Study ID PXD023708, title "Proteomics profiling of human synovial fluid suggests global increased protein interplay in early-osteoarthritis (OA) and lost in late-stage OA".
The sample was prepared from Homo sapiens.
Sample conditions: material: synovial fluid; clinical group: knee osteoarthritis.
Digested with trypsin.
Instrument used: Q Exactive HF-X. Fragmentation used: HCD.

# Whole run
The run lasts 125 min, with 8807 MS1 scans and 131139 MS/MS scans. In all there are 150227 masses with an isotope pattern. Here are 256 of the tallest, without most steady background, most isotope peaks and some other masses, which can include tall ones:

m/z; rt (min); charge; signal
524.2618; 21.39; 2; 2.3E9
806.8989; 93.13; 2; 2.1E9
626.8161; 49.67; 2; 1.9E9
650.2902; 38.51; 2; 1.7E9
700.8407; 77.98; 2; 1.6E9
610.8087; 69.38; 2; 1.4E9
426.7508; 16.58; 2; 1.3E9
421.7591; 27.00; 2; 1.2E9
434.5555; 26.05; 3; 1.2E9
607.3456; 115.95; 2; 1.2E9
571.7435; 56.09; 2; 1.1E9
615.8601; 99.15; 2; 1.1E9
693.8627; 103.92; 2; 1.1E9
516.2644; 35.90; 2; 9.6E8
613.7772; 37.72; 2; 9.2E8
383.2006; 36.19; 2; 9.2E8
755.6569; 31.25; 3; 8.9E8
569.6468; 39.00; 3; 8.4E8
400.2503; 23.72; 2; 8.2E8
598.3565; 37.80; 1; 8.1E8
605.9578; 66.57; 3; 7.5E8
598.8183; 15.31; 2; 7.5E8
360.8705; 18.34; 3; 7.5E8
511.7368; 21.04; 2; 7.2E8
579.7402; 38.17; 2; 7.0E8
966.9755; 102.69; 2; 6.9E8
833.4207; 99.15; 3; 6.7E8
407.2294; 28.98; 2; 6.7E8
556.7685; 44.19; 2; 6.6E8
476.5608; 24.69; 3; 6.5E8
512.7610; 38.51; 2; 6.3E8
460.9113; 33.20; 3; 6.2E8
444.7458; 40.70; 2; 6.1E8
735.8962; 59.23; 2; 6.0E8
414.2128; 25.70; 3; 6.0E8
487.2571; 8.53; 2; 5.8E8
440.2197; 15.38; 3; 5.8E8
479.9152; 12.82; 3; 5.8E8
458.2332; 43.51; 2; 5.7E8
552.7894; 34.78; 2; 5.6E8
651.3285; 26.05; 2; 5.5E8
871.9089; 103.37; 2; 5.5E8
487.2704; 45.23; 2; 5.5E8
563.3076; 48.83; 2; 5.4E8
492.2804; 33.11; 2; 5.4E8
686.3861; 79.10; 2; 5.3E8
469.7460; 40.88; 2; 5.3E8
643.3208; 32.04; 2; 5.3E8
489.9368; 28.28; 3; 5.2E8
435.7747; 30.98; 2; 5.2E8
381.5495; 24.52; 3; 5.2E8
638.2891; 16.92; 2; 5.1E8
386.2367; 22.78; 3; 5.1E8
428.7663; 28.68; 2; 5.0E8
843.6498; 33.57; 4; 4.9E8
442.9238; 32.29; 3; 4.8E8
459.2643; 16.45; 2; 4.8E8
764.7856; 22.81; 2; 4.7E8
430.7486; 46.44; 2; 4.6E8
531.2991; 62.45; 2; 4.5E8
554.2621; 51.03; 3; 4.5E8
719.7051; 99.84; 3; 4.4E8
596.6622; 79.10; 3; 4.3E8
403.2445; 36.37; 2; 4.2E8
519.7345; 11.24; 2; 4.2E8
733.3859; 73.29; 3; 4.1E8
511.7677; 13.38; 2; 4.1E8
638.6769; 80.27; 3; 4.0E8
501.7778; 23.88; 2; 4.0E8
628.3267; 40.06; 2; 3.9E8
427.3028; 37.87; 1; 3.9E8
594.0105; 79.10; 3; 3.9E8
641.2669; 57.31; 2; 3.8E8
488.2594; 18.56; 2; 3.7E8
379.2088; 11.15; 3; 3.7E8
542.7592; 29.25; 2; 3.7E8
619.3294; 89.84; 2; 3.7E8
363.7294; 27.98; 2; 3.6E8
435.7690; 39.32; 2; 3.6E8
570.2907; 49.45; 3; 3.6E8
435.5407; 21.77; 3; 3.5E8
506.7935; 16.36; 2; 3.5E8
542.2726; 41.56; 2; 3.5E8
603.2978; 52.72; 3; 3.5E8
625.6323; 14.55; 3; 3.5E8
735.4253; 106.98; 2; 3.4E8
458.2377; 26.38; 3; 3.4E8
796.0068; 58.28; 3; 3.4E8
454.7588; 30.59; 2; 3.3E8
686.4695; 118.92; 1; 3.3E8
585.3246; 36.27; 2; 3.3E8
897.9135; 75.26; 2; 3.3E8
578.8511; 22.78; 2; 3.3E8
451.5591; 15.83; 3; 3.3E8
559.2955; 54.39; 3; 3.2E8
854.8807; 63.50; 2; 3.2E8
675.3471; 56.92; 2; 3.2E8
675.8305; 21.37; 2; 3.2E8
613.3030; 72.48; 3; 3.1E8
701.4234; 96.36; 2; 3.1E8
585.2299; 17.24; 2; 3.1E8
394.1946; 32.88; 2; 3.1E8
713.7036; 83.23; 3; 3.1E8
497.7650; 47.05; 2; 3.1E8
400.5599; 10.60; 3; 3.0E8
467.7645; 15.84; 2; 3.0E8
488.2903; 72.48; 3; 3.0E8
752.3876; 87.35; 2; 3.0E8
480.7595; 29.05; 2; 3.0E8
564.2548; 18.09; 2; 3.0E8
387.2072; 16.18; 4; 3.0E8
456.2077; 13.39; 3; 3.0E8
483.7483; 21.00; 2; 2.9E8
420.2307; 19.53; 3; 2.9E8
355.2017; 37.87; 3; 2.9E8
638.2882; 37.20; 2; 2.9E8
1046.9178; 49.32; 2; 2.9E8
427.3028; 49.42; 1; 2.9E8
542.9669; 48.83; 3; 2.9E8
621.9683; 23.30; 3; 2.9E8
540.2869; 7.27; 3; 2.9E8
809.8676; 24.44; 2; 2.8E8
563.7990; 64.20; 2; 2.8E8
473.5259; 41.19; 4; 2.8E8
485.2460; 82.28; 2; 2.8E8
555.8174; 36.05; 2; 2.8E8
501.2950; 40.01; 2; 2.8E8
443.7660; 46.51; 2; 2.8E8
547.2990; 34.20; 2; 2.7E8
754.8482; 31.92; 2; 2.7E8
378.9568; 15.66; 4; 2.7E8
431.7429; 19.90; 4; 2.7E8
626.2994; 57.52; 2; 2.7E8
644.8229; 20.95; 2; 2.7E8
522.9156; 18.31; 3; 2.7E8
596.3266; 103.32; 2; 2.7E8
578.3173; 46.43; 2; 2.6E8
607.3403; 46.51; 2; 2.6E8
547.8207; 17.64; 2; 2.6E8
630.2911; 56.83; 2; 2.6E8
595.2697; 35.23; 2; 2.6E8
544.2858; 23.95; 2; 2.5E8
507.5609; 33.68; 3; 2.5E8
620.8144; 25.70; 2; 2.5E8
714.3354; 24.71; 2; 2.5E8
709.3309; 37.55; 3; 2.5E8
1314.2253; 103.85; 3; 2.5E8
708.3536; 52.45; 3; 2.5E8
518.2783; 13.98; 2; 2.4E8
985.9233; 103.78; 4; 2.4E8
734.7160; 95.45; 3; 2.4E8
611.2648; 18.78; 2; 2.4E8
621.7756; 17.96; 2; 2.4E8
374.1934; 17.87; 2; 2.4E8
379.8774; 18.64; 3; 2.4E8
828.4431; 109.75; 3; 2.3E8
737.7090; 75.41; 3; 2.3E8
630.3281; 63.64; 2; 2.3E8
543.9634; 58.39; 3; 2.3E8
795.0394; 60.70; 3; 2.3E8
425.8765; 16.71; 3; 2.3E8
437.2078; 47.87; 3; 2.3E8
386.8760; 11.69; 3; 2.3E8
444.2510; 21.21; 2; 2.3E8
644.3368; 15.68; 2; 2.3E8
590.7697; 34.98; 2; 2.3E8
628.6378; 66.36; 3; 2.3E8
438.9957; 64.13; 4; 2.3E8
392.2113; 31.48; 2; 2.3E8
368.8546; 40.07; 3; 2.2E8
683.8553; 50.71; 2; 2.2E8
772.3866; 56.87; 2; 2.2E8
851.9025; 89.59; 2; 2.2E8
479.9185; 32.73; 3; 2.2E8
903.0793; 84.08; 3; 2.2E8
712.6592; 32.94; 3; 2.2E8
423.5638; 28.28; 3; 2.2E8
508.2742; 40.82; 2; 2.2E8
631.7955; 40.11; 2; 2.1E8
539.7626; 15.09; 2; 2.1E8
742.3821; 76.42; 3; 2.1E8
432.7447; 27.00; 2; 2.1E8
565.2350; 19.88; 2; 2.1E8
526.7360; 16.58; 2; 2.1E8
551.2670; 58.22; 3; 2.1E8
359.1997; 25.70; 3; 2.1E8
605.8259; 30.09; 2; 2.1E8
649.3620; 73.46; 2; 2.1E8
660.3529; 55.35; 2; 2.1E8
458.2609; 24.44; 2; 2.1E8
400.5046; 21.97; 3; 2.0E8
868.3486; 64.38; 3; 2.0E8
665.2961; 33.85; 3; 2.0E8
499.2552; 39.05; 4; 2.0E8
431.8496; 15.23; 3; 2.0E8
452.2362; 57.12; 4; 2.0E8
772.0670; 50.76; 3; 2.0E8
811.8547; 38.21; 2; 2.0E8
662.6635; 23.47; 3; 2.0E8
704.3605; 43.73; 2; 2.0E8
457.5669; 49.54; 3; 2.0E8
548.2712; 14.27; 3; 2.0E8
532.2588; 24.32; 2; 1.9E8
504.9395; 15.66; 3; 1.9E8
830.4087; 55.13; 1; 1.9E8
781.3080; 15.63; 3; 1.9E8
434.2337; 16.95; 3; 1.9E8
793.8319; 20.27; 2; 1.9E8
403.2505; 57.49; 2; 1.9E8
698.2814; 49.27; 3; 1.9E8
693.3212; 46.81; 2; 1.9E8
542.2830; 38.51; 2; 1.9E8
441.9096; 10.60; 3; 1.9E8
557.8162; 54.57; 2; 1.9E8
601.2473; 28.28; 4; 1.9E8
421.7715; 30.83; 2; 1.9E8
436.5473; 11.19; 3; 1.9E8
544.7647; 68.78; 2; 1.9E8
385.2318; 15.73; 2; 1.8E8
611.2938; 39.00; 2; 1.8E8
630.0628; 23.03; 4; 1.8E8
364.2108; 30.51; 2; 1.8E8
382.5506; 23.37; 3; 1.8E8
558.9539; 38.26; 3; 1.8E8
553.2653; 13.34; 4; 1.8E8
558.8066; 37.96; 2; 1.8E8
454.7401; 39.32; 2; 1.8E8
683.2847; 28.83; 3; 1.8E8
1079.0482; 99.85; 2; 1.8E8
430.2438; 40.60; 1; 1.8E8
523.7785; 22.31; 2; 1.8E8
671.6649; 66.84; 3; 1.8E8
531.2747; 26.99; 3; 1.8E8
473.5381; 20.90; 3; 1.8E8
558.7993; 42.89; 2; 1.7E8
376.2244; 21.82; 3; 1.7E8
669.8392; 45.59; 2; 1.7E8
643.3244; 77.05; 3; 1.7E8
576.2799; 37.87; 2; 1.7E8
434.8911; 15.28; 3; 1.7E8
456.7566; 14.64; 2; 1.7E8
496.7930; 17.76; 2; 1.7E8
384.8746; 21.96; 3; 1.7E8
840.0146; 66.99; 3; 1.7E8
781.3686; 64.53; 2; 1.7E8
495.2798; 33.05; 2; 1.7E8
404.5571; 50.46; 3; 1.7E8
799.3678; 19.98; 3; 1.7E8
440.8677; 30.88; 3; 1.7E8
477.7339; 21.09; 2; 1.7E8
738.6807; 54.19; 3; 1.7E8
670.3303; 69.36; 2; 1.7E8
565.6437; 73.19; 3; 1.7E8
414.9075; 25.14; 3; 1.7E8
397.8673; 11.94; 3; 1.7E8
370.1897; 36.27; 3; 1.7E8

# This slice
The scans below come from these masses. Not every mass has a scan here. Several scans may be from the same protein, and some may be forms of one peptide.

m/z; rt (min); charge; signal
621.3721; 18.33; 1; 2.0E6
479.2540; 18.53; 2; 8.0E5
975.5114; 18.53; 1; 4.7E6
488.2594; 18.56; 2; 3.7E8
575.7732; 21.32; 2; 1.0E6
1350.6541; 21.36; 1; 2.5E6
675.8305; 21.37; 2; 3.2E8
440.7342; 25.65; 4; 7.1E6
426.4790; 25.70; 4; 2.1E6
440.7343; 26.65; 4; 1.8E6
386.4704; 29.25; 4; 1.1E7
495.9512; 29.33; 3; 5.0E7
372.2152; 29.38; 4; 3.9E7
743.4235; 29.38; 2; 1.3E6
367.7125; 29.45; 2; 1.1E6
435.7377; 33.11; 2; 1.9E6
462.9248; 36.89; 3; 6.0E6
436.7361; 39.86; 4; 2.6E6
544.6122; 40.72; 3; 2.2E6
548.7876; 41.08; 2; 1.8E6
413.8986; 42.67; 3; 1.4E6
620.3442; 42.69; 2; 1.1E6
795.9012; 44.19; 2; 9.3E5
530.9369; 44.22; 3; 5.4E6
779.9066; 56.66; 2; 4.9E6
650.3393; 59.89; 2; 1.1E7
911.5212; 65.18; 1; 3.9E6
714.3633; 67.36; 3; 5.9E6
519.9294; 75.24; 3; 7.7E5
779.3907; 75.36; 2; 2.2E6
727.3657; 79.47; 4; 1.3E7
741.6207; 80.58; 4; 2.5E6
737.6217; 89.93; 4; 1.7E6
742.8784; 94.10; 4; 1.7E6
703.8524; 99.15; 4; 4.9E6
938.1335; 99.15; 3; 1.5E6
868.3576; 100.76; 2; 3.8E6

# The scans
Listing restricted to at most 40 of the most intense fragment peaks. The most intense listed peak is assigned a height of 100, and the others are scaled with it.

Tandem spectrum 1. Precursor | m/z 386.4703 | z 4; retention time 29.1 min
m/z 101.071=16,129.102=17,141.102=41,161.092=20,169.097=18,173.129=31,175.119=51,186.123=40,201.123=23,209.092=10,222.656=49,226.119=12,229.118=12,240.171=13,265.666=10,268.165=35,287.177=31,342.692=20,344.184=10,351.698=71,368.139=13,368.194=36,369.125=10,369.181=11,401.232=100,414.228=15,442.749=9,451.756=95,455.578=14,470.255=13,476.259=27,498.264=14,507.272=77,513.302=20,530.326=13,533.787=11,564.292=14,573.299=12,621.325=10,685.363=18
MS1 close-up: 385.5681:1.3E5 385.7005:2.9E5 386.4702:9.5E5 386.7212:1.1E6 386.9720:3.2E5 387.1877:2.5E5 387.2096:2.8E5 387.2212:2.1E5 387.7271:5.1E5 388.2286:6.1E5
Rank 1: VK[Carbamidomethyl]IDQTVEELRR, 0.40 / [Carbamidomethyl]-VKIDQTVEELRR, 0.35 / none of these, 0.25
Protein: Apolipoprotein A-IV (APOA4, P06727), if the peptide is right
Explained peaks under the best match:
101.07,Imm-Q
173.13,internal-TV-CO
175.12,y1
201.12,internal-TV
222.66,y3++
229.12,internal-ID
268.17,b2-NH3
287.18,y4++
342.69,y5-H2O++
351.70,y5++
401.23,y6++
442.75,y7-H2O++
451.76,y7++
507.27,y8-NH3++
513.30,b4
564.29,y9-H2O++
573.30,y9++
621.33,y10-NH3++
685.36,y5-NH3

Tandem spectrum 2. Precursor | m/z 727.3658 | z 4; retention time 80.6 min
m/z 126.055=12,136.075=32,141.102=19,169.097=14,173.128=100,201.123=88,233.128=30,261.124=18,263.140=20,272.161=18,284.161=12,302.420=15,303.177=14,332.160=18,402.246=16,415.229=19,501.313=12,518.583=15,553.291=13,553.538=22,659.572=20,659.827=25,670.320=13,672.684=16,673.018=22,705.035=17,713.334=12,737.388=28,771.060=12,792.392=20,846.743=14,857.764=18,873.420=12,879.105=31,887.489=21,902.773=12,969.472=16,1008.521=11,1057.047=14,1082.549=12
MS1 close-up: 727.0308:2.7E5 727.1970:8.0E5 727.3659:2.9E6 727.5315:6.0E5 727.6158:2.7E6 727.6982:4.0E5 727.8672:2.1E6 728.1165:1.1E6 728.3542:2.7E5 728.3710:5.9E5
Rank 1: SLAPYAQDTQEKLNHQLEGLTFQM[Oxidation]K, 0.90
Protein: Apolipoprotein A-IV (APOA4, P06727)
Explained peaks:
136.08,Imm-Y
141.10,internal-AP-CO
169.10,internal-AP
173.13,a2
201.12,b2
233.13,internal-PY-CO
261.12,internal-PY
272.16,b3
332.16,internal-APY
659.57,y22++++
659.83,y22++++ M+1
670.32,y5
792.39,y20+++
846.74,y21+++
879.11,y22+++
902.77,y23+++
969.47,y8
1082.55,y9

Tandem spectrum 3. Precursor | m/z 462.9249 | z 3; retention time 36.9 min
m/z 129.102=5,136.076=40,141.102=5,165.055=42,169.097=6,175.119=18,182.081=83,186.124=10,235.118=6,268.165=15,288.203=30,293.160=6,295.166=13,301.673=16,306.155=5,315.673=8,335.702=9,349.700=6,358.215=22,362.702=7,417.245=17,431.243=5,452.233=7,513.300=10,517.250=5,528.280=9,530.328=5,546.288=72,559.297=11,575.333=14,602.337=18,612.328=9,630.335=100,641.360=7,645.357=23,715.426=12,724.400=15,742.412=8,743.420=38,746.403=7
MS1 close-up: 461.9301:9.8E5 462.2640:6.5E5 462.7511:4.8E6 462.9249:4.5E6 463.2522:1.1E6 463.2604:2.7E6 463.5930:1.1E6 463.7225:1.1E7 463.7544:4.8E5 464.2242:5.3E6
Rank 1: VK[Carbamidomethyl]IDQTVEELR, 0.70 / none of these, 0.30
Protein: Apolipoprotein A-IV (APOA4, P06727), if the peptide is right
Explained peaks:
175.12,y1
268.17,b2-NH3
288.20,y2
362.70,b6-H2O++
417.25,y3
513.30,b4
528.28,y4-H2O
546.29,y4
641.36,b5
645.36,y5
724.40,b6-H2O
742.41,b6
746.40,y6

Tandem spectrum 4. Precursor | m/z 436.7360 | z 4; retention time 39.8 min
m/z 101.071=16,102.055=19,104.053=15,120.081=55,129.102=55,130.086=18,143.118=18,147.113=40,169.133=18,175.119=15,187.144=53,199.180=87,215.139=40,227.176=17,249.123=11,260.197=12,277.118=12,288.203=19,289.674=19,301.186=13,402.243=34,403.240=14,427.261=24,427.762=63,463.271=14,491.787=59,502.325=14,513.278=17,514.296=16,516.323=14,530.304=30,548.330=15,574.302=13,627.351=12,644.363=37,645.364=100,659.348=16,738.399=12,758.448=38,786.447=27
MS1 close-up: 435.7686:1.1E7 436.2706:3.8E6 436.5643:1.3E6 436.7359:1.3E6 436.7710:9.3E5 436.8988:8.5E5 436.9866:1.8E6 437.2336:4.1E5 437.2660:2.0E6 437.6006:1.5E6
Rank 1: LNHQLEGLTFQMK[Carbamidomethyl]K, 0.35 / none of these, 0.65
Protein: Apolipoprotein A-IV (APOA4, P06727), if the peptide is right
Explained peaks:
101.07,Imm-Q
102.06,Imm-E
104.05,Imm-M
120.08,Imm-F
129.10,y1-H2O
130.09,y1-NH3
147.11,y1
463.27,y3
574.30,y4-NH3
738.40,y5

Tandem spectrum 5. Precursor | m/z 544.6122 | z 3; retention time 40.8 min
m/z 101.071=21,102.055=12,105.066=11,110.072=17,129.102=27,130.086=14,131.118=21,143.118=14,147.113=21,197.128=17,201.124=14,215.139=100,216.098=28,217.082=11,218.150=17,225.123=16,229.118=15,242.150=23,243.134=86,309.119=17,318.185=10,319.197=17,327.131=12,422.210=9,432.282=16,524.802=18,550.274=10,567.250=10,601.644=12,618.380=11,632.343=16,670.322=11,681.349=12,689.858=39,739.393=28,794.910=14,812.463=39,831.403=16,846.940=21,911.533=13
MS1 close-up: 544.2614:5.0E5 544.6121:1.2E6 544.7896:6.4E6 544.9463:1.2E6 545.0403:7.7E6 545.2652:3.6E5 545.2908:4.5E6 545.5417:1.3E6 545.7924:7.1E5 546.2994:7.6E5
Rank 1: LNH[Carbamidomethyl]QLEGLTFQM[Oxidation]K, 0.30 / [Carbamidomethyl]-LNHQLEGLTFQM[Oxidation]K, 0.10 / none of these, 0.60
Protein: Apolipoprotein A-IV (APOA4, P06727), if the peptide is right
Explained peaks under the best match:
101.07,Imm-Q
102.06,Imm-E
110.07,Imm-H
129.10,y1-H2O
130.09,y1-NH3
147.11,y1
422.21,b3
550.27,b4
670.32,y5
831.40,b7-H2O

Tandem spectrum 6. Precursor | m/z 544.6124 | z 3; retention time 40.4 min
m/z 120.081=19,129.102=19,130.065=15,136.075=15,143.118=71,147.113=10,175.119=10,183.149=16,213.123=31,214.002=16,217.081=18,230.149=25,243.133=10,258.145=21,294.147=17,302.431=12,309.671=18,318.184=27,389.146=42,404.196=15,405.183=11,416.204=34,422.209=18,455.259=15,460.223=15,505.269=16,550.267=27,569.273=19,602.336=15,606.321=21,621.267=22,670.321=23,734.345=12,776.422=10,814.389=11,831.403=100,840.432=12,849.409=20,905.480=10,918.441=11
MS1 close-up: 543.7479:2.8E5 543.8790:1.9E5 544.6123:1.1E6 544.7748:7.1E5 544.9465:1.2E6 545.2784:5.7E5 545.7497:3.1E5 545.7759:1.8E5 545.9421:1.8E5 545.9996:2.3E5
Rank 1: LNH[Carbamidomethyl]QLEGLTFQM[Oxidation]K, 0.45 / [Carbamidomethyl]-LNHQLEGLTFQM[Oxidation]K, 0.30 / none of these, 0.25
Protein: Apolipoprotein A-IV (APOA4, P06727), if the peptide is right
Explained peaks under the best match:
120.08,Imm-F
129.10,y1-H2O
147.11,y1
230.15,y2-CH4SO
294.15,y2
404.20,b3-H2O
405.18,b3-NH3
416.20,b7-H2O++
422.21,b3
550.27,b4
569.27,y4
606.32,y5-CH4SO
670.32,y5
734.35,b12-H2O++
831.40,b7-H2O
840.43,y7
849.41,b7

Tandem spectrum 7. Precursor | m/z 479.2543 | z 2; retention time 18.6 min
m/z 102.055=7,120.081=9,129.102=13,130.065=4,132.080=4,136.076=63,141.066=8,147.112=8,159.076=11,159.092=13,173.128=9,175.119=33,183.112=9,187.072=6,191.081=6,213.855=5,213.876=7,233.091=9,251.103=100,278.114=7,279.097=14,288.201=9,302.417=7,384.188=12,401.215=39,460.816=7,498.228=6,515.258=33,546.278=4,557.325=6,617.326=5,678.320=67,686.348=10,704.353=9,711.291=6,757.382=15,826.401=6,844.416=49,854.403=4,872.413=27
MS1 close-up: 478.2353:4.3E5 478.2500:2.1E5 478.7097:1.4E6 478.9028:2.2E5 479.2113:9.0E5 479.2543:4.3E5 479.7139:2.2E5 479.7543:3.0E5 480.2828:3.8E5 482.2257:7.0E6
Rank 1: ISAS[Dehydrated]AEELR, 0.65 / IS[Dehydrated]ASAEELR, 0.20 / none of these, 0.15
Protein: Apolipoprotein A-IV (APOA4, P06727)
Explained peaks under the best match:
102.06,Imm-E
173.13,a2
175.12,y1
183.11,b2-H2O
288.20,y2
617.33,y5
686.35,y6
757.38,y7
826.40,y8-H2O
844.42,y8

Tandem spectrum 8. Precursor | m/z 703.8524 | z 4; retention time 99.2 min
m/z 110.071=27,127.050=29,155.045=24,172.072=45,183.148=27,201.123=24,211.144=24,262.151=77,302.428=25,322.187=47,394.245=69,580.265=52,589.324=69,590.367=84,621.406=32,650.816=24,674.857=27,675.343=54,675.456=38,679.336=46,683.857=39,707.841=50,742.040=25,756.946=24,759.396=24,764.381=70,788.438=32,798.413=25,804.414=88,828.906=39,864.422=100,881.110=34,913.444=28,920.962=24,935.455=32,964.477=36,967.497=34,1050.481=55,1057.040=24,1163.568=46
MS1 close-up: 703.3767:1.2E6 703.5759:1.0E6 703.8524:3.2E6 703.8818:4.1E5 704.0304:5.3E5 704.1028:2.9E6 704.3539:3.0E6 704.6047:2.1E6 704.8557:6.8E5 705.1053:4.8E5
Rank 1: GNTEGLQK[Carbamidomethyl]SLAELGGHLDQQVEEFR, 0.85 / none of these, 0.15
Protein: Apolipoprotein A-IV (APOA4, P06727)
Explained peaks:
110.07,Imm-H
155.05,b2-NH3
172.07,b2
201.12,internal-SL
322.19,y2
580.27,y4
650.82,y10++
679.34,y5
707.84,y12++
764.38,y13++
804.41,y21+++
828.91,y14++
864.42,y15++
881.11,y23+++
920.96,y16++
935.46,y7
964.48,y17++
1050.48,y8
1057.04,y18++
1163.57,y9

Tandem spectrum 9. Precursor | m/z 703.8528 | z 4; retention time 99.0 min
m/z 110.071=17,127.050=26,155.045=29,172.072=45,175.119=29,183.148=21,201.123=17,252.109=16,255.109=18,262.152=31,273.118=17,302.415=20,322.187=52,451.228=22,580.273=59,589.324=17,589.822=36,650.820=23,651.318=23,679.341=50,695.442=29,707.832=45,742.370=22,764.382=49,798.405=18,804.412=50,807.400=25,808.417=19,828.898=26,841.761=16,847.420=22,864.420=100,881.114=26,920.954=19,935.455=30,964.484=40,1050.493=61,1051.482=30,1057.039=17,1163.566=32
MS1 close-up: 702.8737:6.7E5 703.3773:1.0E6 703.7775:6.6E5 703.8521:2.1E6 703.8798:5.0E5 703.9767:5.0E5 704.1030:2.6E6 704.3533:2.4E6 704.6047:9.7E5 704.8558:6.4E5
Same precursor as scan 8 and at about the same time. Shared peaks include scan 8's y13++, y14++, y15++, y16++, y17++, y18++, y21+++ and y23+++.
Rank 1: GNTEGLQK[Carbamidomethyl]SLAELGGHLDQQVEEFR, 0.85 / none of these, 0.15
Protein: Apolipoprotein A-IV (APOA4, P06727)
Explained peaks:
110.07,Imm-H
155.05,b2-NH3
172.07,b2
175.12,y1
201.12,internal-SL
252.11,internal-GGH
255.11,b3-H2O
273.12,b3
322.19,y2
451.23,y3
580.27,y4
650.82,y10++
651.32,y10++ M+1
679.34,y5
707.83,y12++
764.38,y13++
804.41,y21+++
807.40,y6
828.90,y14++
847.42,y22+++
864.42,y15++
881.11,y23+++
920.95,y16++
935.46,y7
964.48,y17++
1050.49,y8
1057.04,y18++
1163.57,y9

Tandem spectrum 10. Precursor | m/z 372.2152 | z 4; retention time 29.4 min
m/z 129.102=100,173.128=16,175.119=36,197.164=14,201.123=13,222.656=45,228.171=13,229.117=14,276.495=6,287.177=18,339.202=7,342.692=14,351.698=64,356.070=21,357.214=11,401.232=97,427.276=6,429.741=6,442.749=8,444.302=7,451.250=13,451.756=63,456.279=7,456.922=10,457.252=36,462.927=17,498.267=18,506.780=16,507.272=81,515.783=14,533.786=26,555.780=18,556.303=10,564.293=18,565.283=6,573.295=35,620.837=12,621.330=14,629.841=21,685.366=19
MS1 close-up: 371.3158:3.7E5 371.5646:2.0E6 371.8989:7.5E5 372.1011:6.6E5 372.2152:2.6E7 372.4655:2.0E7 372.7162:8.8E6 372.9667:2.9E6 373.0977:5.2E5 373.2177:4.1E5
Rank 1: VKIDQTVEELRR, 0.99
Protein: Apolipoprotein A-IV (APOA4, P06727)
Explained peaks:
173.13,internal-TV-CO
175.12,y1
201.12,internal-TV
222.66,y3++
228.17,b2
229.12,internal-ID
287.18,y4++
342.69,y5-H2O++
351.70,y5++
357.21,internal-KID
401.23,y6++
427.28,y3-NH3
442.75,y7-H2O++
444.30,y3
451.76,y7++
456.28,b4
457.25,b8++
462.93,y11+++
506.78,y8-H2O++
507.27,y8-NH3++
515.78,y8++
564.29,y9-H2O++
573.30,y9++
620.84,y10-H2O++
621.33,y10-NH3++
629.84,y10++
685.37,y5-NH3

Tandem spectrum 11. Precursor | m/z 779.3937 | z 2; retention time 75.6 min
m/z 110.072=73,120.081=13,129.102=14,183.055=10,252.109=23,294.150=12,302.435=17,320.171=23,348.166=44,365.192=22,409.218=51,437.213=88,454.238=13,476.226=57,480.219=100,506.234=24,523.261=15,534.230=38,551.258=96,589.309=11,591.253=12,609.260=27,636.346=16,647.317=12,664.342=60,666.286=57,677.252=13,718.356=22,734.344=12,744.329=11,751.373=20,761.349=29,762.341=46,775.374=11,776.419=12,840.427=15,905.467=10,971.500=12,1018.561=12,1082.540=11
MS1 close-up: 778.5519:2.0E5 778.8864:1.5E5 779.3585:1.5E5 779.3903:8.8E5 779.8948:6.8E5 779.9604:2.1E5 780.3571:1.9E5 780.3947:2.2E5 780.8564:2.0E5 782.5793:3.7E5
Rank 1: LNHQ[Ammonia-loss]LEGLTFQM[Oxidation]K, 0.35 / LN[Ammonia-loss]HQLEGLTFQM[Oxidation]K, 0.30 / none of these, 0.35
Protein: Apolipoprotein A-IV (APOA4, P06727), if the peptide is right
Explained peaks under the best match:
110.07,Imm-H
120.08,Imm-F
129.10,y1-H2O
294.15,y2
348.17,b3-NH3
365.19,b3
476.23,b4
589.31,b5
718.36,b6
775.37,b7
840.43,y7
905.47,y8-CH4SO
971.50,b9-H2O
1018.56,y9-CH4SO

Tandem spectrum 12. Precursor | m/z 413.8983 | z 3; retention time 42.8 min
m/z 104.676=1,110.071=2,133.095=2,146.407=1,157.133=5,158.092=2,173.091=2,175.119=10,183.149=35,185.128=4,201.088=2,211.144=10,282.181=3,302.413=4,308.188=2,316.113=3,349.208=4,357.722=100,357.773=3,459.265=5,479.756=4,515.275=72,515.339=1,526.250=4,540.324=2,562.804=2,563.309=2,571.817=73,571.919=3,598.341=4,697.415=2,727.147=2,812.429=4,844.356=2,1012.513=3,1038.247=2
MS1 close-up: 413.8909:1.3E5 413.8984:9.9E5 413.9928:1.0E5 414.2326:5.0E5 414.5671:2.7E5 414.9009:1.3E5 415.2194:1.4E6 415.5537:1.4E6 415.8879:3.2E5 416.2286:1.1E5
Rank 1: PLAEDVRGNLR, 0.99
Protein: Apolipoprotein A-IV (APOA4, P06727)
Explained peaks:
157.13,internal-LA-CO
158.09,y1-NH3
173.09,internal-AE-CO
175.12,y1
183.15,a2
185.13,internal-LA
201.09,internal-AE
211.14,b2
282.18,b3
308.19,y5++
316.11,internal-AED
349.21,y6-NH3++
357.72,y6++
459.27,y4
479.76,y8++
515.28,y9++
526.25,b5
563.31,y10-NH3++
571.82,y10++
598.34,y5-NH3
697.42,y6-NH3
812.43,y7-NH3
1012.51,y9-NH3

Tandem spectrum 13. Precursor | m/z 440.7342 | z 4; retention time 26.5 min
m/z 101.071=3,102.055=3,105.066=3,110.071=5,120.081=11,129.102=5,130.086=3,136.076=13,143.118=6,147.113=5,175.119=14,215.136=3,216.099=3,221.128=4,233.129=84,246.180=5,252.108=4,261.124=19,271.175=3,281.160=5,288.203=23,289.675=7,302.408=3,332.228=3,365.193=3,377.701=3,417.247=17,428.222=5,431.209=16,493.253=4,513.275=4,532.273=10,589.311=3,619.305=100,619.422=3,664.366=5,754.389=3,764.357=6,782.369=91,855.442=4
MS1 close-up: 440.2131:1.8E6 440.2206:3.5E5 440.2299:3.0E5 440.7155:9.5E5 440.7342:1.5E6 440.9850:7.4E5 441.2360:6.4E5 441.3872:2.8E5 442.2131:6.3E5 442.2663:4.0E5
Rank 1: LNHQLEGLTFQM[Oxidation]K[Carbamidomethyl]K, 0.40 / none of these, 0.60
Protein: Apolipoprotein A-IV (APOA4, P06727), if the peptide is right
Explained peaks:
101.07,Imm-Q
102.06,Imm-E
110.07,Imm-H
120.08,Imm-F
129.10,y1-H2O
130.09,y1-NH3
147.11,y1
332.23,y2
365.19,b3
377.70,y5++
428.22,y6++
493.25,b4
513.28,y8++
589.31,b5-NH3
754.39,y5
855.44,y6

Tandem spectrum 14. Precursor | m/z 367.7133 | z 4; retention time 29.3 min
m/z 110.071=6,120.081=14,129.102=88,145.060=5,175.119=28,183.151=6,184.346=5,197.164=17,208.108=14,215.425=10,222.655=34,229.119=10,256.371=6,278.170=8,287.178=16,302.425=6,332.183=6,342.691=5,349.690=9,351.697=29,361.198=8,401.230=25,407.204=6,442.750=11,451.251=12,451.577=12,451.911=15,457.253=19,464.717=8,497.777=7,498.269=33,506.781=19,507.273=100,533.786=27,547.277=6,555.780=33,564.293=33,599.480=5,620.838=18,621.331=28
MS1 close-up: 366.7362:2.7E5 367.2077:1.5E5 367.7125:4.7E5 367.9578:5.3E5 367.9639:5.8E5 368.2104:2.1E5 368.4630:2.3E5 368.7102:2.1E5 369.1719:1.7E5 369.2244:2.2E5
Rank 1: no confident match

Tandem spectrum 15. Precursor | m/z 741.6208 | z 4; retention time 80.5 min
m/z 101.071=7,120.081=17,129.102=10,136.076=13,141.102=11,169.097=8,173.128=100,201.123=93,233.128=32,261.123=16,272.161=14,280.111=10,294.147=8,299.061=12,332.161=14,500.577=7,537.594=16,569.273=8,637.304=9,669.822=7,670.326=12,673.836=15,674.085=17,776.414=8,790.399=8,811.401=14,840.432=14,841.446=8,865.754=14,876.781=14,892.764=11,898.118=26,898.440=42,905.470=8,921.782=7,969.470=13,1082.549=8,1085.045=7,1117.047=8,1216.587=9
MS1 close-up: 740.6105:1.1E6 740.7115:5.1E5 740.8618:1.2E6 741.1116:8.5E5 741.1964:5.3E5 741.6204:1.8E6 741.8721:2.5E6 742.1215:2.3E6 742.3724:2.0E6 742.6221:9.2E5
Rank 1: SLAPYAQDTQEK[Carbamidomethyl]LNHQLEGLTFQM[Oxidation]K, 0.20 / SLAPYAQDTQEKLNH[Carbamidomethyl]QLEGLTFQM[Oxidation]K, 0.15 / none of these, 0.65
Protein: Apolipoprotein A-IV (APOA4, P06727), if the peptide is right
Explained peaks under the best match:
101.07,Imm-Q
120.08,Imm-F
129.10,y1-H2O
136.08,Imm-Y
141.10,internal-AP-CO
169.10,internal-AP
173.13,a2
201.12,b2
233.13,internal-PY-CO
261.12,internal-PY
272.16,b3
294.15,y2
332.16,internal-APY
569.27,y4
670.33,y5
811.40,y20+++
840.43,y7
865.75,y21+++
898.12,y22+++
905.47,y8-CH4SO
921.78,y23+++
969.47,y8
1082.55,y9
1085.05,y18-CH4SO++
1117.05,y18++
1216.59,y20++

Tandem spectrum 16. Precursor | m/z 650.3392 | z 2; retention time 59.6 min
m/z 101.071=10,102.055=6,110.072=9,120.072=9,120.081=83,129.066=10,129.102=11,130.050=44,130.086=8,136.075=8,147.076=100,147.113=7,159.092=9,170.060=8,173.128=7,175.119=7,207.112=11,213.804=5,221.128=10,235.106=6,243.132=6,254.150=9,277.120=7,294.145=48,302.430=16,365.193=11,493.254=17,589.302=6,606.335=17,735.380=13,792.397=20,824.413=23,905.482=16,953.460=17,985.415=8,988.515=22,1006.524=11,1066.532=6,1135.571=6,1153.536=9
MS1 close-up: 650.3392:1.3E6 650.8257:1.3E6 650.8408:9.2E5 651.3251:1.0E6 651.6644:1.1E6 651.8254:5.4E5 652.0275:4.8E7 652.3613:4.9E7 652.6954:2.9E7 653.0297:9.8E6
Rank 1: LNHQLEGLTFQ, 0.99
Protein: Apolipoprotein A-IV (APOA4, P06727)
Explained peaks:
101.07,Imm-Q
102.06,Imm-E
110.07,Imm-H
120.08,Imm-F
129.07,y1-H2O
130.05,y1-NH3
147.08,y1
243.13,internal-LE
277.12,y2-NH3
294.15,y2
365.19,b3
493.25,b4
589.30,b5-NH3
606.34,b5
735.38,b6
792.40,b7
905.48,b8
988.52,b9-H2O
1006.52,b9

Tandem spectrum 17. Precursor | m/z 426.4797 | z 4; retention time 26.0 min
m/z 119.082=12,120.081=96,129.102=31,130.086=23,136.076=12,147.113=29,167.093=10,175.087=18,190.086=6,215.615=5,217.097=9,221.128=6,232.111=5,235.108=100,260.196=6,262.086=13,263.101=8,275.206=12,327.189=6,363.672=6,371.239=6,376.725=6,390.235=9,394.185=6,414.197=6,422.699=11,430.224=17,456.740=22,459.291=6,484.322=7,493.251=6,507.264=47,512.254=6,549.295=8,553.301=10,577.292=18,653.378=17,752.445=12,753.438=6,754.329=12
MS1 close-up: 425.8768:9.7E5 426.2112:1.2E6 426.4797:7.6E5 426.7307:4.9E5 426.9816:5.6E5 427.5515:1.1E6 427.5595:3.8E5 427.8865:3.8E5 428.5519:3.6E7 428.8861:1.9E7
Rank 1: LNHQLEGLTFQM[Oxidation]KK, 0.90
Protein: Apolipoprotein A-IV (APOA4, P06727)
Explained peaks:
120.08,Imm-F
129.10,y1-H2O
130.09,y1-NH3
147.11,y1
275.21,y2
493.25,b4
549.30,y9++

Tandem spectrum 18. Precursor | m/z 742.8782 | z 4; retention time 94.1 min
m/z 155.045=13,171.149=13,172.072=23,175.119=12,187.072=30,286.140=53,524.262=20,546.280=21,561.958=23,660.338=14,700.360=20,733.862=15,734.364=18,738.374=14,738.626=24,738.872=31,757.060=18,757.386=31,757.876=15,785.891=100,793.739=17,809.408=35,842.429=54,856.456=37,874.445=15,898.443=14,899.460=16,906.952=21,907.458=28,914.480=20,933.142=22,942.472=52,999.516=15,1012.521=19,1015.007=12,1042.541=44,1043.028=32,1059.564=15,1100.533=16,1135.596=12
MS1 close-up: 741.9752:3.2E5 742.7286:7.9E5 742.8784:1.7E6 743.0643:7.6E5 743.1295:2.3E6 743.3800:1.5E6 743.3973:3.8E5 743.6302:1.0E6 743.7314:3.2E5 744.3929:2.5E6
Relative to scan 9, the neutral mass is about 156.10 Da heavier. Shared peaks include scan 9's b2 and y1. Moved by the same mass, divided by the ion's charge: scan 9's y12++ to 785.89 (y13++ here), y13++ to 842.43 (y14++ here), y14++ to 906.95 (y15++ here), y15++ to 942.47 (y16++ here), y17++ to 1042.54 (y18++ here).
Rank 1: GNTEGLQK[Carbamidomethyl]SLAELGGHLDQQVEEFRR, 0.60 / GNTE[Carbamidomethyl]GLQKSLAELGGHLDQQVEEFRR, 0.05 / none of these, 0.35
Protein: Apolipoprotein A-IV (APOA4, P06727), if the peptide is right
Explained peaks under the best match:
155.05,b2-NH3
172.07,b2
175.12,y1
187.07,internal-EG
524.26,y13+++
546.28,y8++
561.96,y14+++
660.34,y10++
738.37,precursor-H2O++++
738.63,precursor-NH3++++
738.87,precursor-NH3++++ M+1
757.06,y19+++
757.39,y12++
785.89,y13++
842.43,y14++
856.46,y22+++
898.44,y15-NH3++
899.46,y23+++
906.95,y15++
907.46,y15++ M+1
933.14,y24+++
942.47,y16++
1042.54,y18++

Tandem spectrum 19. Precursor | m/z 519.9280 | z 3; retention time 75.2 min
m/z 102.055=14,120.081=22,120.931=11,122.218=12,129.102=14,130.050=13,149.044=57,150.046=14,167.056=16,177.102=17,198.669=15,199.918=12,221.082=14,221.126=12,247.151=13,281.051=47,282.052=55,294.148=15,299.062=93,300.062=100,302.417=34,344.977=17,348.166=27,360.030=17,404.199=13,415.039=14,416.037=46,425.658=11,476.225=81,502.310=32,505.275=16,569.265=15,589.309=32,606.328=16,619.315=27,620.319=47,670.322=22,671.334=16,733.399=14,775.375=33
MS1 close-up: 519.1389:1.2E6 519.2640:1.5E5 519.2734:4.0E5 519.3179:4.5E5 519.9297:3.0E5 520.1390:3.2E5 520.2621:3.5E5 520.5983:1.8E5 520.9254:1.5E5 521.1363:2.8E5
Rank 1: LN[Ammonia-loss]HQLEGLTFQM[Oxidation]K, 0.70 / none of these, 0.30
Protein: Apolipoprotein A-IV (APOA4, P06727), if the peptide is right
Explained peaks:
102.06,Imm-E
120.08,Imm-F
129.10,y1-H2O
294.15,y2
348.17,b3
404.20,y3-H2O
476.23,b4
505.28,y4-CH4SO
589.31,b5
606.33,y5-CH4SO
670.32,y5
775.38,b7

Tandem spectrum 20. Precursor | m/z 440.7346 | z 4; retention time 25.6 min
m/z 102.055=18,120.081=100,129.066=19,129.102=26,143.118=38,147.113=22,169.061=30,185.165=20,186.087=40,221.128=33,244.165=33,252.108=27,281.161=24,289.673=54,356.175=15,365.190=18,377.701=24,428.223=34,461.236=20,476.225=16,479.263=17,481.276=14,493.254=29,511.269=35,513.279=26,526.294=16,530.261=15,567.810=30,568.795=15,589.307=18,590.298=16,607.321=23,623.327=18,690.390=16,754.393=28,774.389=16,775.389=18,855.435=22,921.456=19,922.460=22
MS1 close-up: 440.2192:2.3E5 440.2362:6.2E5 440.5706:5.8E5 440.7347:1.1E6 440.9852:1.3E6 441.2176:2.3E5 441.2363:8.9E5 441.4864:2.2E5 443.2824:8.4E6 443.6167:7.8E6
Against scan 16, this peptide measures about 460.25 Da heavier. Recurring here: scan 16's b3 and b4. Moved by the same mass: scan 16's y1 to 607.32 (y4 here), y2 to 754.39 (y5 here).
Rank 1: LNHQLEGLTFQM[Oxidation]K[Carbamidomethyl]K, 0.75 / none of these, 0.25
Protein: Apolipoprotein A-IV (APOA4, P06727), if the peptide is right
Explained peaks:
102.06,Imm-E
120.08,Imm-F
129.10,y1-H2O
147.11,y1
252.11,internal-NH
365.19,b3
377.70,y5++
428.22,y6++
476.23,b4-NH3
479.26,y3
481.28,y8-CH4SO++
493.25,b4
513.28,y8++
568.80,b10-NH3++
589.31,b5-NH3
590.30,y4-NH3
607.32,y4
690.39,y5-CH4SO
754.39,y5
774.39,b7-H2O
855.44,y6

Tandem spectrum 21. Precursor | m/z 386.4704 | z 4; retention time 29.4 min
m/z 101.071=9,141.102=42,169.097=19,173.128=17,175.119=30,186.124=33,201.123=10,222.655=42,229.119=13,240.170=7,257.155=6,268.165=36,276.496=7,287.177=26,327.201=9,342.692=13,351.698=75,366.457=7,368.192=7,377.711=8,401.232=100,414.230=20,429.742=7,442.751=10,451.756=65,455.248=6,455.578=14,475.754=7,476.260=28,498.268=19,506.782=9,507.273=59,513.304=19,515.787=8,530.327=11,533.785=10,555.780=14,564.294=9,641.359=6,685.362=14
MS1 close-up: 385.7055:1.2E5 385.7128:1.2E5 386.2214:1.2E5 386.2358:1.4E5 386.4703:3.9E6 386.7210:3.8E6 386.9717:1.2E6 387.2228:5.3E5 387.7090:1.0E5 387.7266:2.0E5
Rank 1: VK[Carbamidomethyl]IDQTVEELRR, 0.45 / [Carbamidomethyl]-VKIDQTVEELRR, 0.25 / none of these, 0.30
Protein: Apolipoprotein A-IV (APOA4, P06727), if the peptide is right
Explained peaks under the best match:
101.07,Imm-Q
173.13,internal-TV-CO
175.12,y1
201.12,internal-TV
222.66,y3++
229.12,internal-ID
257.16,b4++
268.17,b2-NH3
287.18,y4++
342.69,y5-H2O++
351.70,y5++
401.23,y6++
442.75,y7-H2O++
451.76,y7++
506.78,y8-H2O++
507.27,y8-NH3++
513.30,b4
515.79,y8++
564.29,y9-H2O++
641.36,b5
685.36,y5-NH3

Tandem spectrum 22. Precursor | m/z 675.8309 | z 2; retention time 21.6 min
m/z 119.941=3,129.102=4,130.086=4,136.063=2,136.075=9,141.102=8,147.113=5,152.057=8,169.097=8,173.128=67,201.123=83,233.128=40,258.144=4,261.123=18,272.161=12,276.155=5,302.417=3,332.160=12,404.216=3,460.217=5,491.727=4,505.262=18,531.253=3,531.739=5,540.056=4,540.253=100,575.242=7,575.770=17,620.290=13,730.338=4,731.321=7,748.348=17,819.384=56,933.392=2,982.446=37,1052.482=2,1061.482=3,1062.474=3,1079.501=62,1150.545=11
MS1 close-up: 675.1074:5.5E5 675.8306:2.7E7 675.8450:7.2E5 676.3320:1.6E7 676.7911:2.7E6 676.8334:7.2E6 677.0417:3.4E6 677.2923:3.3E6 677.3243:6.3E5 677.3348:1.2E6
Rank 1: SLAPYAQDTQEK, 0.99
Protein: Apolipoprotein A-IV (APOA4, P06727)
Explained peaks:
129.10,y1-H2O
130.09,y1-NH3
136.08,Imm-Y
141.10,internal-AP-CO
147.11,y1
169.10,internal-AP
173.13,a2
201.12,b2
233.13,internal-PY-CO
258.14,y2-H2O
261.12,internal-PY
272.16,b3
276.16,y2
332.16,internal-APY
404.22,y3
460.22,internal-PYAQ
491.73,y8++
505.26,y4
531.25,y9-H2O++
531.74,y9-NH3++
540.25,y9++
575.24,internal-PYAQD
575.77,y10++
620.29,y5
730.34,y6-H2O
731.32,y6-NH3
748.35,y6
819.38,y7
982.45,y8
1061.48,y9-H2O
1062.47,y9-NH3
1079.50,y9
1150.55,y10

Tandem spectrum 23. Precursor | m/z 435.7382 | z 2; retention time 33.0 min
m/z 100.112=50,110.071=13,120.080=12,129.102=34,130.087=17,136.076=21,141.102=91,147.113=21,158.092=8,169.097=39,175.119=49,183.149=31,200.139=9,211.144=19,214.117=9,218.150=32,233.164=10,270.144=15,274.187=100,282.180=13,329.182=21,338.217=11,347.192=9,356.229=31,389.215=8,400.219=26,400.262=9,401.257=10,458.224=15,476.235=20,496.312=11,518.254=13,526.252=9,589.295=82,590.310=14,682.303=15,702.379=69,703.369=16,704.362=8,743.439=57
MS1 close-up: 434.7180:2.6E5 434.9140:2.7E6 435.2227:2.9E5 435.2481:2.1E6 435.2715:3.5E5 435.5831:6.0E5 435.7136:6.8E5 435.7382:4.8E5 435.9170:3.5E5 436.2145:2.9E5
Rank 1: APLAEDVR, 0.99
Protein: Apolipoprotein A-IV (APOA4, P06727)
Explained peaks:
141.10,a2
158.09,y1-NH3
169.10,b2
175.12,y1
183.15,internal-PL-CO
211.14,internal-PL
274.19,y2
282.18,b3
389.22,y3
400.22,y7++
518.25,y4
526.25,internal-PLAED
589.30,y5
702.38,y6

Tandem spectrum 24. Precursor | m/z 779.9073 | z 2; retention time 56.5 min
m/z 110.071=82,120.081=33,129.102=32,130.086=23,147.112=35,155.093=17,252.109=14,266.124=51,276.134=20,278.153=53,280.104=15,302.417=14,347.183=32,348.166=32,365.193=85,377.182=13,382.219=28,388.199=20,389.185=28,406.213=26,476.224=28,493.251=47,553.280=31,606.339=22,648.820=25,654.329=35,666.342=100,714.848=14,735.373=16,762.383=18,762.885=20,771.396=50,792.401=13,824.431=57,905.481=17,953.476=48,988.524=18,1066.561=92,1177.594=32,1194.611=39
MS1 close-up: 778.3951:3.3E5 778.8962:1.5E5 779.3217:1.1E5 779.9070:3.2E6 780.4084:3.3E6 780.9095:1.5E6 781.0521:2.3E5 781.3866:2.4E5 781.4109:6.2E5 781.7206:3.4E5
Compared with scan 16, this peptide measures about 259.14 Da heavier. Shared peaks include that scan's b3, b4, b5, b6, b7 and b8. Shifted by that mass: that scan's y1 to 406.21 (y3 here), y2 to 553.28 (y4 here).
Rank 1: LNHQLEGLTFQMK, 0.99
Protein: Apolipoprotein A-IV (APOA4, P06727)
Explained peaks:
110.07,Imm-H
120.08,Imm-F
129.10,y1-H2O
130.09,y1-NH3
147.11,y1
252.11,internal-NH
266.12,internal-HQ
276.13,internal-FQ
278.15,y2
347.18,b3-H2O
348.17,b3-NH3
365.19,b3
377.18,internal-TFQ
388.20,y3-H2O
389.19,y3-NH3
406.21,y3
476.22,b4-NH3
493.25,b4
553.28,y4
606.34,b5
654.33,y5
666.34,y11++
714.85,y12-NH3++
735.37,b6
771.40,precursor-NH3++
792.40,b7
824.43,y7
905.48,b8
953.48,y8
988.52,b9-H2O
1066.56,y9
1177.59,y10-NH3
1194.61,y10

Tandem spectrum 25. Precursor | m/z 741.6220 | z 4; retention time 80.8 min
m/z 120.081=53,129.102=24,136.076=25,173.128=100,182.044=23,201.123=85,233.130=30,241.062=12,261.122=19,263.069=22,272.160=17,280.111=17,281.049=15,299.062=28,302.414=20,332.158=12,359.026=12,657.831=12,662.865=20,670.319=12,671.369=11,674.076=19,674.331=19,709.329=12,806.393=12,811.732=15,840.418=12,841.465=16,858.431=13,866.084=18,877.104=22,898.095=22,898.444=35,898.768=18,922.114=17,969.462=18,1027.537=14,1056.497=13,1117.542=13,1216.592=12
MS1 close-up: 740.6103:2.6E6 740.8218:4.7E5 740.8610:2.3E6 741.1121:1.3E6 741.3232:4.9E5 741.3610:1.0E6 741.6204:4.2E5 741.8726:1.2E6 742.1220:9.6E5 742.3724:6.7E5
Rank 1: SLAPYAQDTQEK[Carbamidomethyl]LNHQLEGLTFQM[Oxidation]K, 0.30 / none of these, 0.70
Protein: Apolipoprotein A-IV (APOA4, P06727), if the peptide is right
Explained peaks:
120.08,Imm-F
129.10,y1-H2O
136.08,Imm-Y
173.13,a2
201.12,b2
261.12,internal-PY
272.16,b3
332.16,internal-APY
670.32,y5
674.33,y11++
840.42,y7
898.10,y22+++
969.46,y8
1216.59,y20++

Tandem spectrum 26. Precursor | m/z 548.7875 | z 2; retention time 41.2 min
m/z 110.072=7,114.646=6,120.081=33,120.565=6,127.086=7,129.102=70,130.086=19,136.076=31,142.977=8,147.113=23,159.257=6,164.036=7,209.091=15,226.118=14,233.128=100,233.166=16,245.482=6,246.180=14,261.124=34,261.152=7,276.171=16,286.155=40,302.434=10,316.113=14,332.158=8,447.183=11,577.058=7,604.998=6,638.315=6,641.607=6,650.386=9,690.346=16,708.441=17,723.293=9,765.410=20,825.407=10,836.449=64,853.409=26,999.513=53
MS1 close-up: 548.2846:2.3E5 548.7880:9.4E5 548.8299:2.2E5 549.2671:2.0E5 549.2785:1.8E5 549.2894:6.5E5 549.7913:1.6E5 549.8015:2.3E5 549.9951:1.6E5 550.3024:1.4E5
Rank 1: PYADEFKVK, 0.99
Protein: Apolipoprotein A-IV (APOA4, P06727)
Explained peaks:
120.08,Imm-F
129.10,y1-H2O
130.09,y1-NH3
136.08,Imm-Y
147.11,y1
233.13,a2
246.18,y2
261.12,b2
276.17,internal-FK
316.11,internal-ADE
332.16,b3
447.18,b4
650.39,y5
723.29,b6
765.41,y6
836.45,y7
999.51,y8

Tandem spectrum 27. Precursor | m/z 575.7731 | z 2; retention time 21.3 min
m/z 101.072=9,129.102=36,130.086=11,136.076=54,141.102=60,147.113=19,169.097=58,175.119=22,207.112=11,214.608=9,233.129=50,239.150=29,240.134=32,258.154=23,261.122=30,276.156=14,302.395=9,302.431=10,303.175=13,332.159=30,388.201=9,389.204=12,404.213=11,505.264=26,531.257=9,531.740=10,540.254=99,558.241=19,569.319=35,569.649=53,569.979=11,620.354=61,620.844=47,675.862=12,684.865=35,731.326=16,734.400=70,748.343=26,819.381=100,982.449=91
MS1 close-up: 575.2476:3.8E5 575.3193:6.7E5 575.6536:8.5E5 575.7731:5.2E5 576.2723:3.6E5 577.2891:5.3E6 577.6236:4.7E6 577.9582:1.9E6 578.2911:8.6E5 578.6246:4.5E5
Compared with scan 22, the neutral mass is about 200.12 Da lighter. Shared peaks include that scan's y1, y2, y3, y4, y6, y7, y8 and y9++.
Rank 1: APYAQDTQEK, 0.99
Protein: Apolipoprotein A-IV (APOA4, P06727)
Explained peaks:
101.07,Imm-Q
129.10,y1-H2O
130.09,y1-NH3
136.08,Imm-Y
141.10,a2
147.11,y1
169.10,b2
233.13,internal-PY-CO
261.12,internal-PY
276.16,y2
332.16,b3
404.21,y3
505.26,y4
531.26,b5
531.74,y9-NH3++
540.25,y9++
731.33,y6-NH3
748.34,y6
819.38,y7
982.45,y8

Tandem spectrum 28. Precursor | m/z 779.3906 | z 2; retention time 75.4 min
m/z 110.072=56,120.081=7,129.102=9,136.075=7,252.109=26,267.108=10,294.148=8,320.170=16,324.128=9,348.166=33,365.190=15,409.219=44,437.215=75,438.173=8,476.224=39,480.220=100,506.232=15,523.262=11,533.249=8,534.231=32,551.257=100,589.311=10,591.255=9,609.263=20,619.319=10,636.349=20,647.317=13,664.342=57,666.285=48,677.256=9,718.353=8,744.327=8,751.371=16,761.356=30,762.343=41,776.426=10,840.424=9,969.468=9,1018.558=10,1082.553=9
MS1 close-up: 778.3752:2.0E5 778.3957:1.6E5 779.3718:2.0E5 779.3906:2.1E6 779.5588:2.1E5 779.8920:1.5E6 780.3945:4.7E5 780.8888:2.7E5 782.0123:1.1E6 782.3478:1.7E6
Rank 1: LNHQ[Ammonia-loss]LEGLTFQM[Oxidation]K, 0.30 / LN[Ammonia-loss]HQLEGLTFQM[Oxidation]K, 0.10 / none of these, 0.60
Protein: Apolipoprotein A-IV (APOA4, P06727), if the peptide is right
Explained peaks under the best match:
110.07,Imm-H
120.08,Imm-F
129.10,y1-H2O
294.15,y2
348.17,b3-NH3
365.19,b3
476.22,b4
589.31,b5
718.35,b6
776.43,y7-CH4SO
840.42,y7
969.47,y8
1018.56,y9-CH4SO
1082.55,y9

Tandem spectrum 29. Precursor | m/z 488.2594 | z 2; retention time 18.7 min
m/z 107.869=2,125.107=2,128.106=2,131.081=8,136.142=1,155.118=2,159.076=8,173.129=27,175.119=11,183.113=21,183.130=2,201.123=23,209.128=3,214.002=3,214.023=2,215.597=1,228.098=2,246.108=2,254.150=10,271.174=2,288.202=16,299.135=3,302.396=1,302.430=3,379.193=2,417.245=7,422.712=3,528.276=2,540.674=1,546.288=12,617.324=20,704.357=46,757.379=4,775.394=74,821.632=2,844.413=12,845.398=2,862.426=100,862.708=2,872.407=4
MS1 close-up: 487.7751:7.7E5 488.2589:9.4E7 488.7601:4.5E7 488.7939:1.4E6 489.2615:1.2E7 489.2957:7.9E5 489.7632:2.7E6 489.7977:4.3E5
Rank 1: ISASAEELR, 0.99
Protein: Apolipoprotein A-IV (APOA4, P06727)
Explained peaks:
131.08,internal-SA-CO
159.08,internal-SA
173.13,a2
175.12,y1
183.11,b2-H2O
201.12,b2
228.10,internal-SAS-H2O
246.11,internal-SAS
254.15,b3-H2O
271.17,y2-NH3
288.20,y2
379.19,y7-H2O++
417.25,y3
422.71,y8-H2O++
528.28,y4-H2O
546.29,y4
617.32,y5
704.36,y6
757.38,y7-H2O
775.39,y7
844.41,y8-H2O
845.40,y8-NH3
862.43,y8

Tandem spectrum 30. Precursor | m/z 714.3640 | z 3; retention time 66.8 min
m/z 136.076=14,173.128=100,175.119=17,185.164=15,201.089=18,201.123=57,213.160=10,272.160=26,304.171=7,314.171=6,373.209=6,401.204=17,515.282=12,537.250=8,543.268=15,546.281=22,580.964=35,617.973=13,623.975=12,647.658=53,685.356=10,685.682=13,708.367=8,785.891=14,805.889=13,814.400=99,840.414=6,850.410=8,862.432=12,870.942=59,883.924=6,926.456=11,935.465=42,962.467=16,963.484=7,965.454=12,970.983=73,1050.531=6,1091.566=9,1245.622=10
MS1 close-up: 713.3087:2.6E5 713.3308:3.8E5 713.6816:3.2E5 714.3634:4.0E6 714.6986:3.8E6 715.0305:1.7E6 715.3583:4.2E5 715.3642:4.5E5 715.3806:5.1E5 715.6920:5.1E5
Rank 1: SLAELGGH[Carbamidomethyl]LDQQVEEFRR, 0.65 / SLAELGGHLD[Carbamidomethyl]QQVEEFRR, 0.05 / none of these, 0.30
Protein: Apolipoprotein A-IV (APOA4, P06727), if the peptide is right
Explained peaks under the best match:
173.13,a2
175.12,y1
201.09,internal-AE
201.12,b2
272.16,b3
304.17,y4++
314.17,internal-LAE
373.21,a4
401.20,b4
546.28,y8++
623.98,y15+++
647.66,y16+++
685.36,y17+++
785.89,y12++
805.89,y13-NH3++
814.40,y13++
862.43,y14-NH3++
870.94,y14++
926.46,y15-H2O++
935.47,y15++
962.47,y16-NH3++
970.98,y16++
1050.53,b10
1091.57,y8

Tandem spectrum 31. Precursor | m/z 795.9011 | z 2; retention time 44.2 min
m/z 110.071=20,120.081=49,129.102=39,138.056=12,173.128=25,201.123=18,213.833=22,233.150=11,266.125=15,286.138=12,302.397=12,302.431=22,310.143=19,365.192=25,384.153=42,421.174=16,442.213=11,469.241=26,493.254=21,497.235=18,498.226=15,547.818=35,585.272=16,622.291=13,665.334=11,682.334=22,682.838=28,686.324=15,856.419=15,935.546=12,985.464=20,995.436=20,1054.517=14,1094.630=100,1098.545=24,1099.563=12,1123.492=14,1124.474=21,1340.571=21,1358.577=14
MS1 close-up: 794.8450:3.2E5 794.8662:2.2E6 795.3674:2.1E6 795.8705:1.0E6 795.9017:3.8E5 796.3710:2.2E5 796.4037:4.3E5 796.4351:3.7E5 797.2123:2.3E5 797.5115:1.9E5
Compared with scan 24, this peptide measures about 31.99 Da heavier. The peaks in common include that scan's b3 and b4. Shifted by that mass: scan 24's y2 to 310.14, y4 to 585.27, y5 to 686.32, y7 to 856.42, y8 to 985.46.
Rank 1: LNHQLEGLTFQM[Dioxidation]K, 0.90
Protein: Apolipoprotein A-IV (APOA4, P06727)
Explained peaks:
110.07,Imm-H
120.08,Imm-F
129.10,y1-H2O
310.14,y2
365.19,b3
421.17,y3-NH3
493.25,b4
585.27,y4
682.33,y11++
682.84,y11++ M+1
686.32,y5
856.42,y7
985.46,y8
1098.55,y9

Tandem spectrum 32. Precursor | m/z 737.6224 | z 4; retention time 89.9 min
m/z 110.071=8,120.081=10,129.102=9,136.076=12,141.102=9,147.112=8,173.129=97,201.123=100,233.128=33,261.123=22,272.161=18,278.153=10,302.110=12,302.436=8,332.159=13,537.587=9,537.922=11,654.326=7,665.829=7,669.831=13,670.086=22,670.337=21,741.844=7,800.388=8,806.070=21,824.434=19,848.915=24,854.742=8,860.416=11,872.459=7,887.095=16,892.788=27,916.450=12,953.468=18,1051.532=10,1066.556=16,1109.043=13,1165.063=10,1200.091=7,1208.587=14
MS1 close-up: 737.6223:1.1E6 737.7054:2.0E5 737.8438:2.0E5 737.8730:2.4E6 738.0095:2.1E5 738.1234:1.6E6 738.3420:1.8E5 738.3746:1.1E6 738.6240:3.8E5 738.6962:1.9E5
Rank 1: SLAPYAQDTQEK[Carbamidomethyl]LNHQLEGLTFQMK, 0.40 / SLAPYAQDTQEKLNH[Carbamidomethyl]QLEGLTFQMK, 0.25 / none of these, 0.35
Protein: Apolipoprotein A-IV (APOA4, P06727), if the peptide is right
Explained peaks under the best match:
110.07,Imm-H
120.08,Imm-F
129.10,y1-H2O
136.08,Imm-Y
147.11,y1
173.13,a2
201.12,b2
261.12,y2-NH3
272.16,b3
278.15,y2
332.16,internal-APY
654.33,y5
669.83,y22++++
670.09,y22++++ M+1
670.34,y22++++ M+2
800.39,b14-NH3++
806.07,y20+++
824.43,y7
860.42,y21+++
872.46,y14++
892.79,y22+++
916.45,y23+++
953.47,y8
1051.53,y17++
1066.56,y9
1109.04,y18++
1200.09,y20-NH3++
1208.59,y20++

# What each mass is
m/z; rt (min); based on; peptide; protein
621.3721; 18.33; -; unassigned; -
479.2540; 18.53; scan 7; ISAS[Dehydrated]AEELR (site uncertain); APOA4
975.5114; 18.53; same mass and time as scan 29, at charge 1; ISASAEELR; APOA4
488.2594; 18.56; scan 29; ISASAEELR; APOA4
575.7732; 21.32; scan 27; APYAQDTQEK; APOA4
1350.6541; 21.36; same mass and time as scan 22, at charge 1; SLAPYAQDTQEK; APOA4
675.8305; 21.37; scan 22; SLAPYAQDTQEK; APOA4
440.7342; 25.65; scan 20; LNHQLEGLTFQM[Oxidation]K[Carbamidomethyl]K (uncertain); APOA4, if the peptide is right
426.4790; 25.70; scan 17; LNHQLEGLTFQM[Oxidation]KK; APOA4
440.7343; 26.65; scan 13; LNHQLEGLTFQM[Oxidation]K[Carbamidomethyl]K (only a guess); APOA4, if the peptide is right
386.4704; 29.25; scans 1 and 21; VK[Carbamidomethyl]IDQTVEELRR (only a guess); APOA4, if the peptide is right
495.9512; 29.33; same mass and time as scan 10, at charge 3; VKIDQTVEELRR; APOA4
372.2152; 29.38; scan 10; VKIDQTVEELRR; APOA4
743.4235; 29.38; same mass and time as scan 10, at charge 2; VKIDQTVEELRR; APOA4
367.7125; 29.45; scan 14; unassigned; -
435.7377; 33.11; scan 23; APLAEDVR; APOA4
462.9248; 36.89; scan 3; VK[Carbamidomethyl]IDQTVEELR (uncertain); APOA4, if the peptide is right
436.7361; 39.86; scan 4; LNHQLEGLTFQMK[Carbamidomethyl]K (only a guess); APOA4, if the peptide is right
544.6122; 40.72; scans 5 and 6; LNH[Carbamidomethyl]QLEGLTFQM[Oxidation]K (only a guess); APOA4, if the peptide is right
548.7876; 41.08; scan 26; PYADEFKVK; APOA4
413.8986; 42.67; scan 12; PLAEDVRGNLR; APOA4
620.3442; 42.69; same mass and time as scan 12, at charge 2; PLAEDVRGNLR; APOA4
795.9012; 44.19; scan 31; LNHQLEGLTFQM[Dioxidation]K; APOA4
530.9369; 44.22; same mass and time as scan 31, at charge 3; LNHQLEGLTFQM[Dioxidation]K; APOA4
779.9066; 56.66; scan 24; LNHQLEGLTFQMK; APOA4
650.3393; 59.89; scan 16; LNHQLEGLTFQ; APOA4
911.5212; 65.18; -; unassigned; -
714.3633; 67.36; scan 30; SLAELGGH[Carbamidomethyl]LDQQVEEFRR (uncertain); APOA4, if the peptide is right
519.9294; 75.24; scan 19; LN[Ammonia-loss]HQLEGLTFQM[Oxidation]K (uncertain); APOA4, if the peptide is right
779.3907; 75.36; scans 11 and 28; LNHQ[Ammonia-loss]LEGLTFQM[Oxidation]K (only a guess); APOA4, if the peptide is right
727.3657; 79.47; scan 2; SLAPYAQDTQEKLNHQLEGLTFQM[Oxidation]K; APOA4
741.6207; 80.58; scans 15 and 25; SLAPYAQDTQEK[Carbamidomethyl]LNHQLEGLTFQM[Oxidation]K (only a guess); APOA4, if the peptide is right
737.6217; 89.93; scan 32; SLAPYAQDTQEK[Carbamidomethyl]LNHQLEGLTFQMK (only a guess); APOA4, if the peptide is right
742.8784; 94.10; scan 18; GNTEGLQK[Carbamidomethyl]SLAELGGHLDQQVEEFRR (uncertain); APOA4, if the peptide is right
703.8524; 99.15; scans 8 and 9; GNTEGLQK[Carbamidomethyl]SLAELGGHLDQQVEEFR; APOA4
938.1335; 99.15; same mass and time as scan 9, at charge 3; GNTEGLQK[Carbamidomethyl]SLAELGGHLDQQVEEFR; APOA4
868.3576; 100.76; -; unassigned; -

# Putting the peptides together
- Scans 2, 7, 8, 9, 10, 12, 16, 17, 22, 23, 24, 26, 27, 29 and 31: 12 peptides of Apolipoprotein A-IV (APOA4, P06727). These scans cover residues 203-247, 256-264 and 268-304 of its 396 residues. Scans 1, 3, 4, 5, 6, 11, 13, 15, 18, 19, 20, 21, 25, 28, 30 and 32 may belong here too.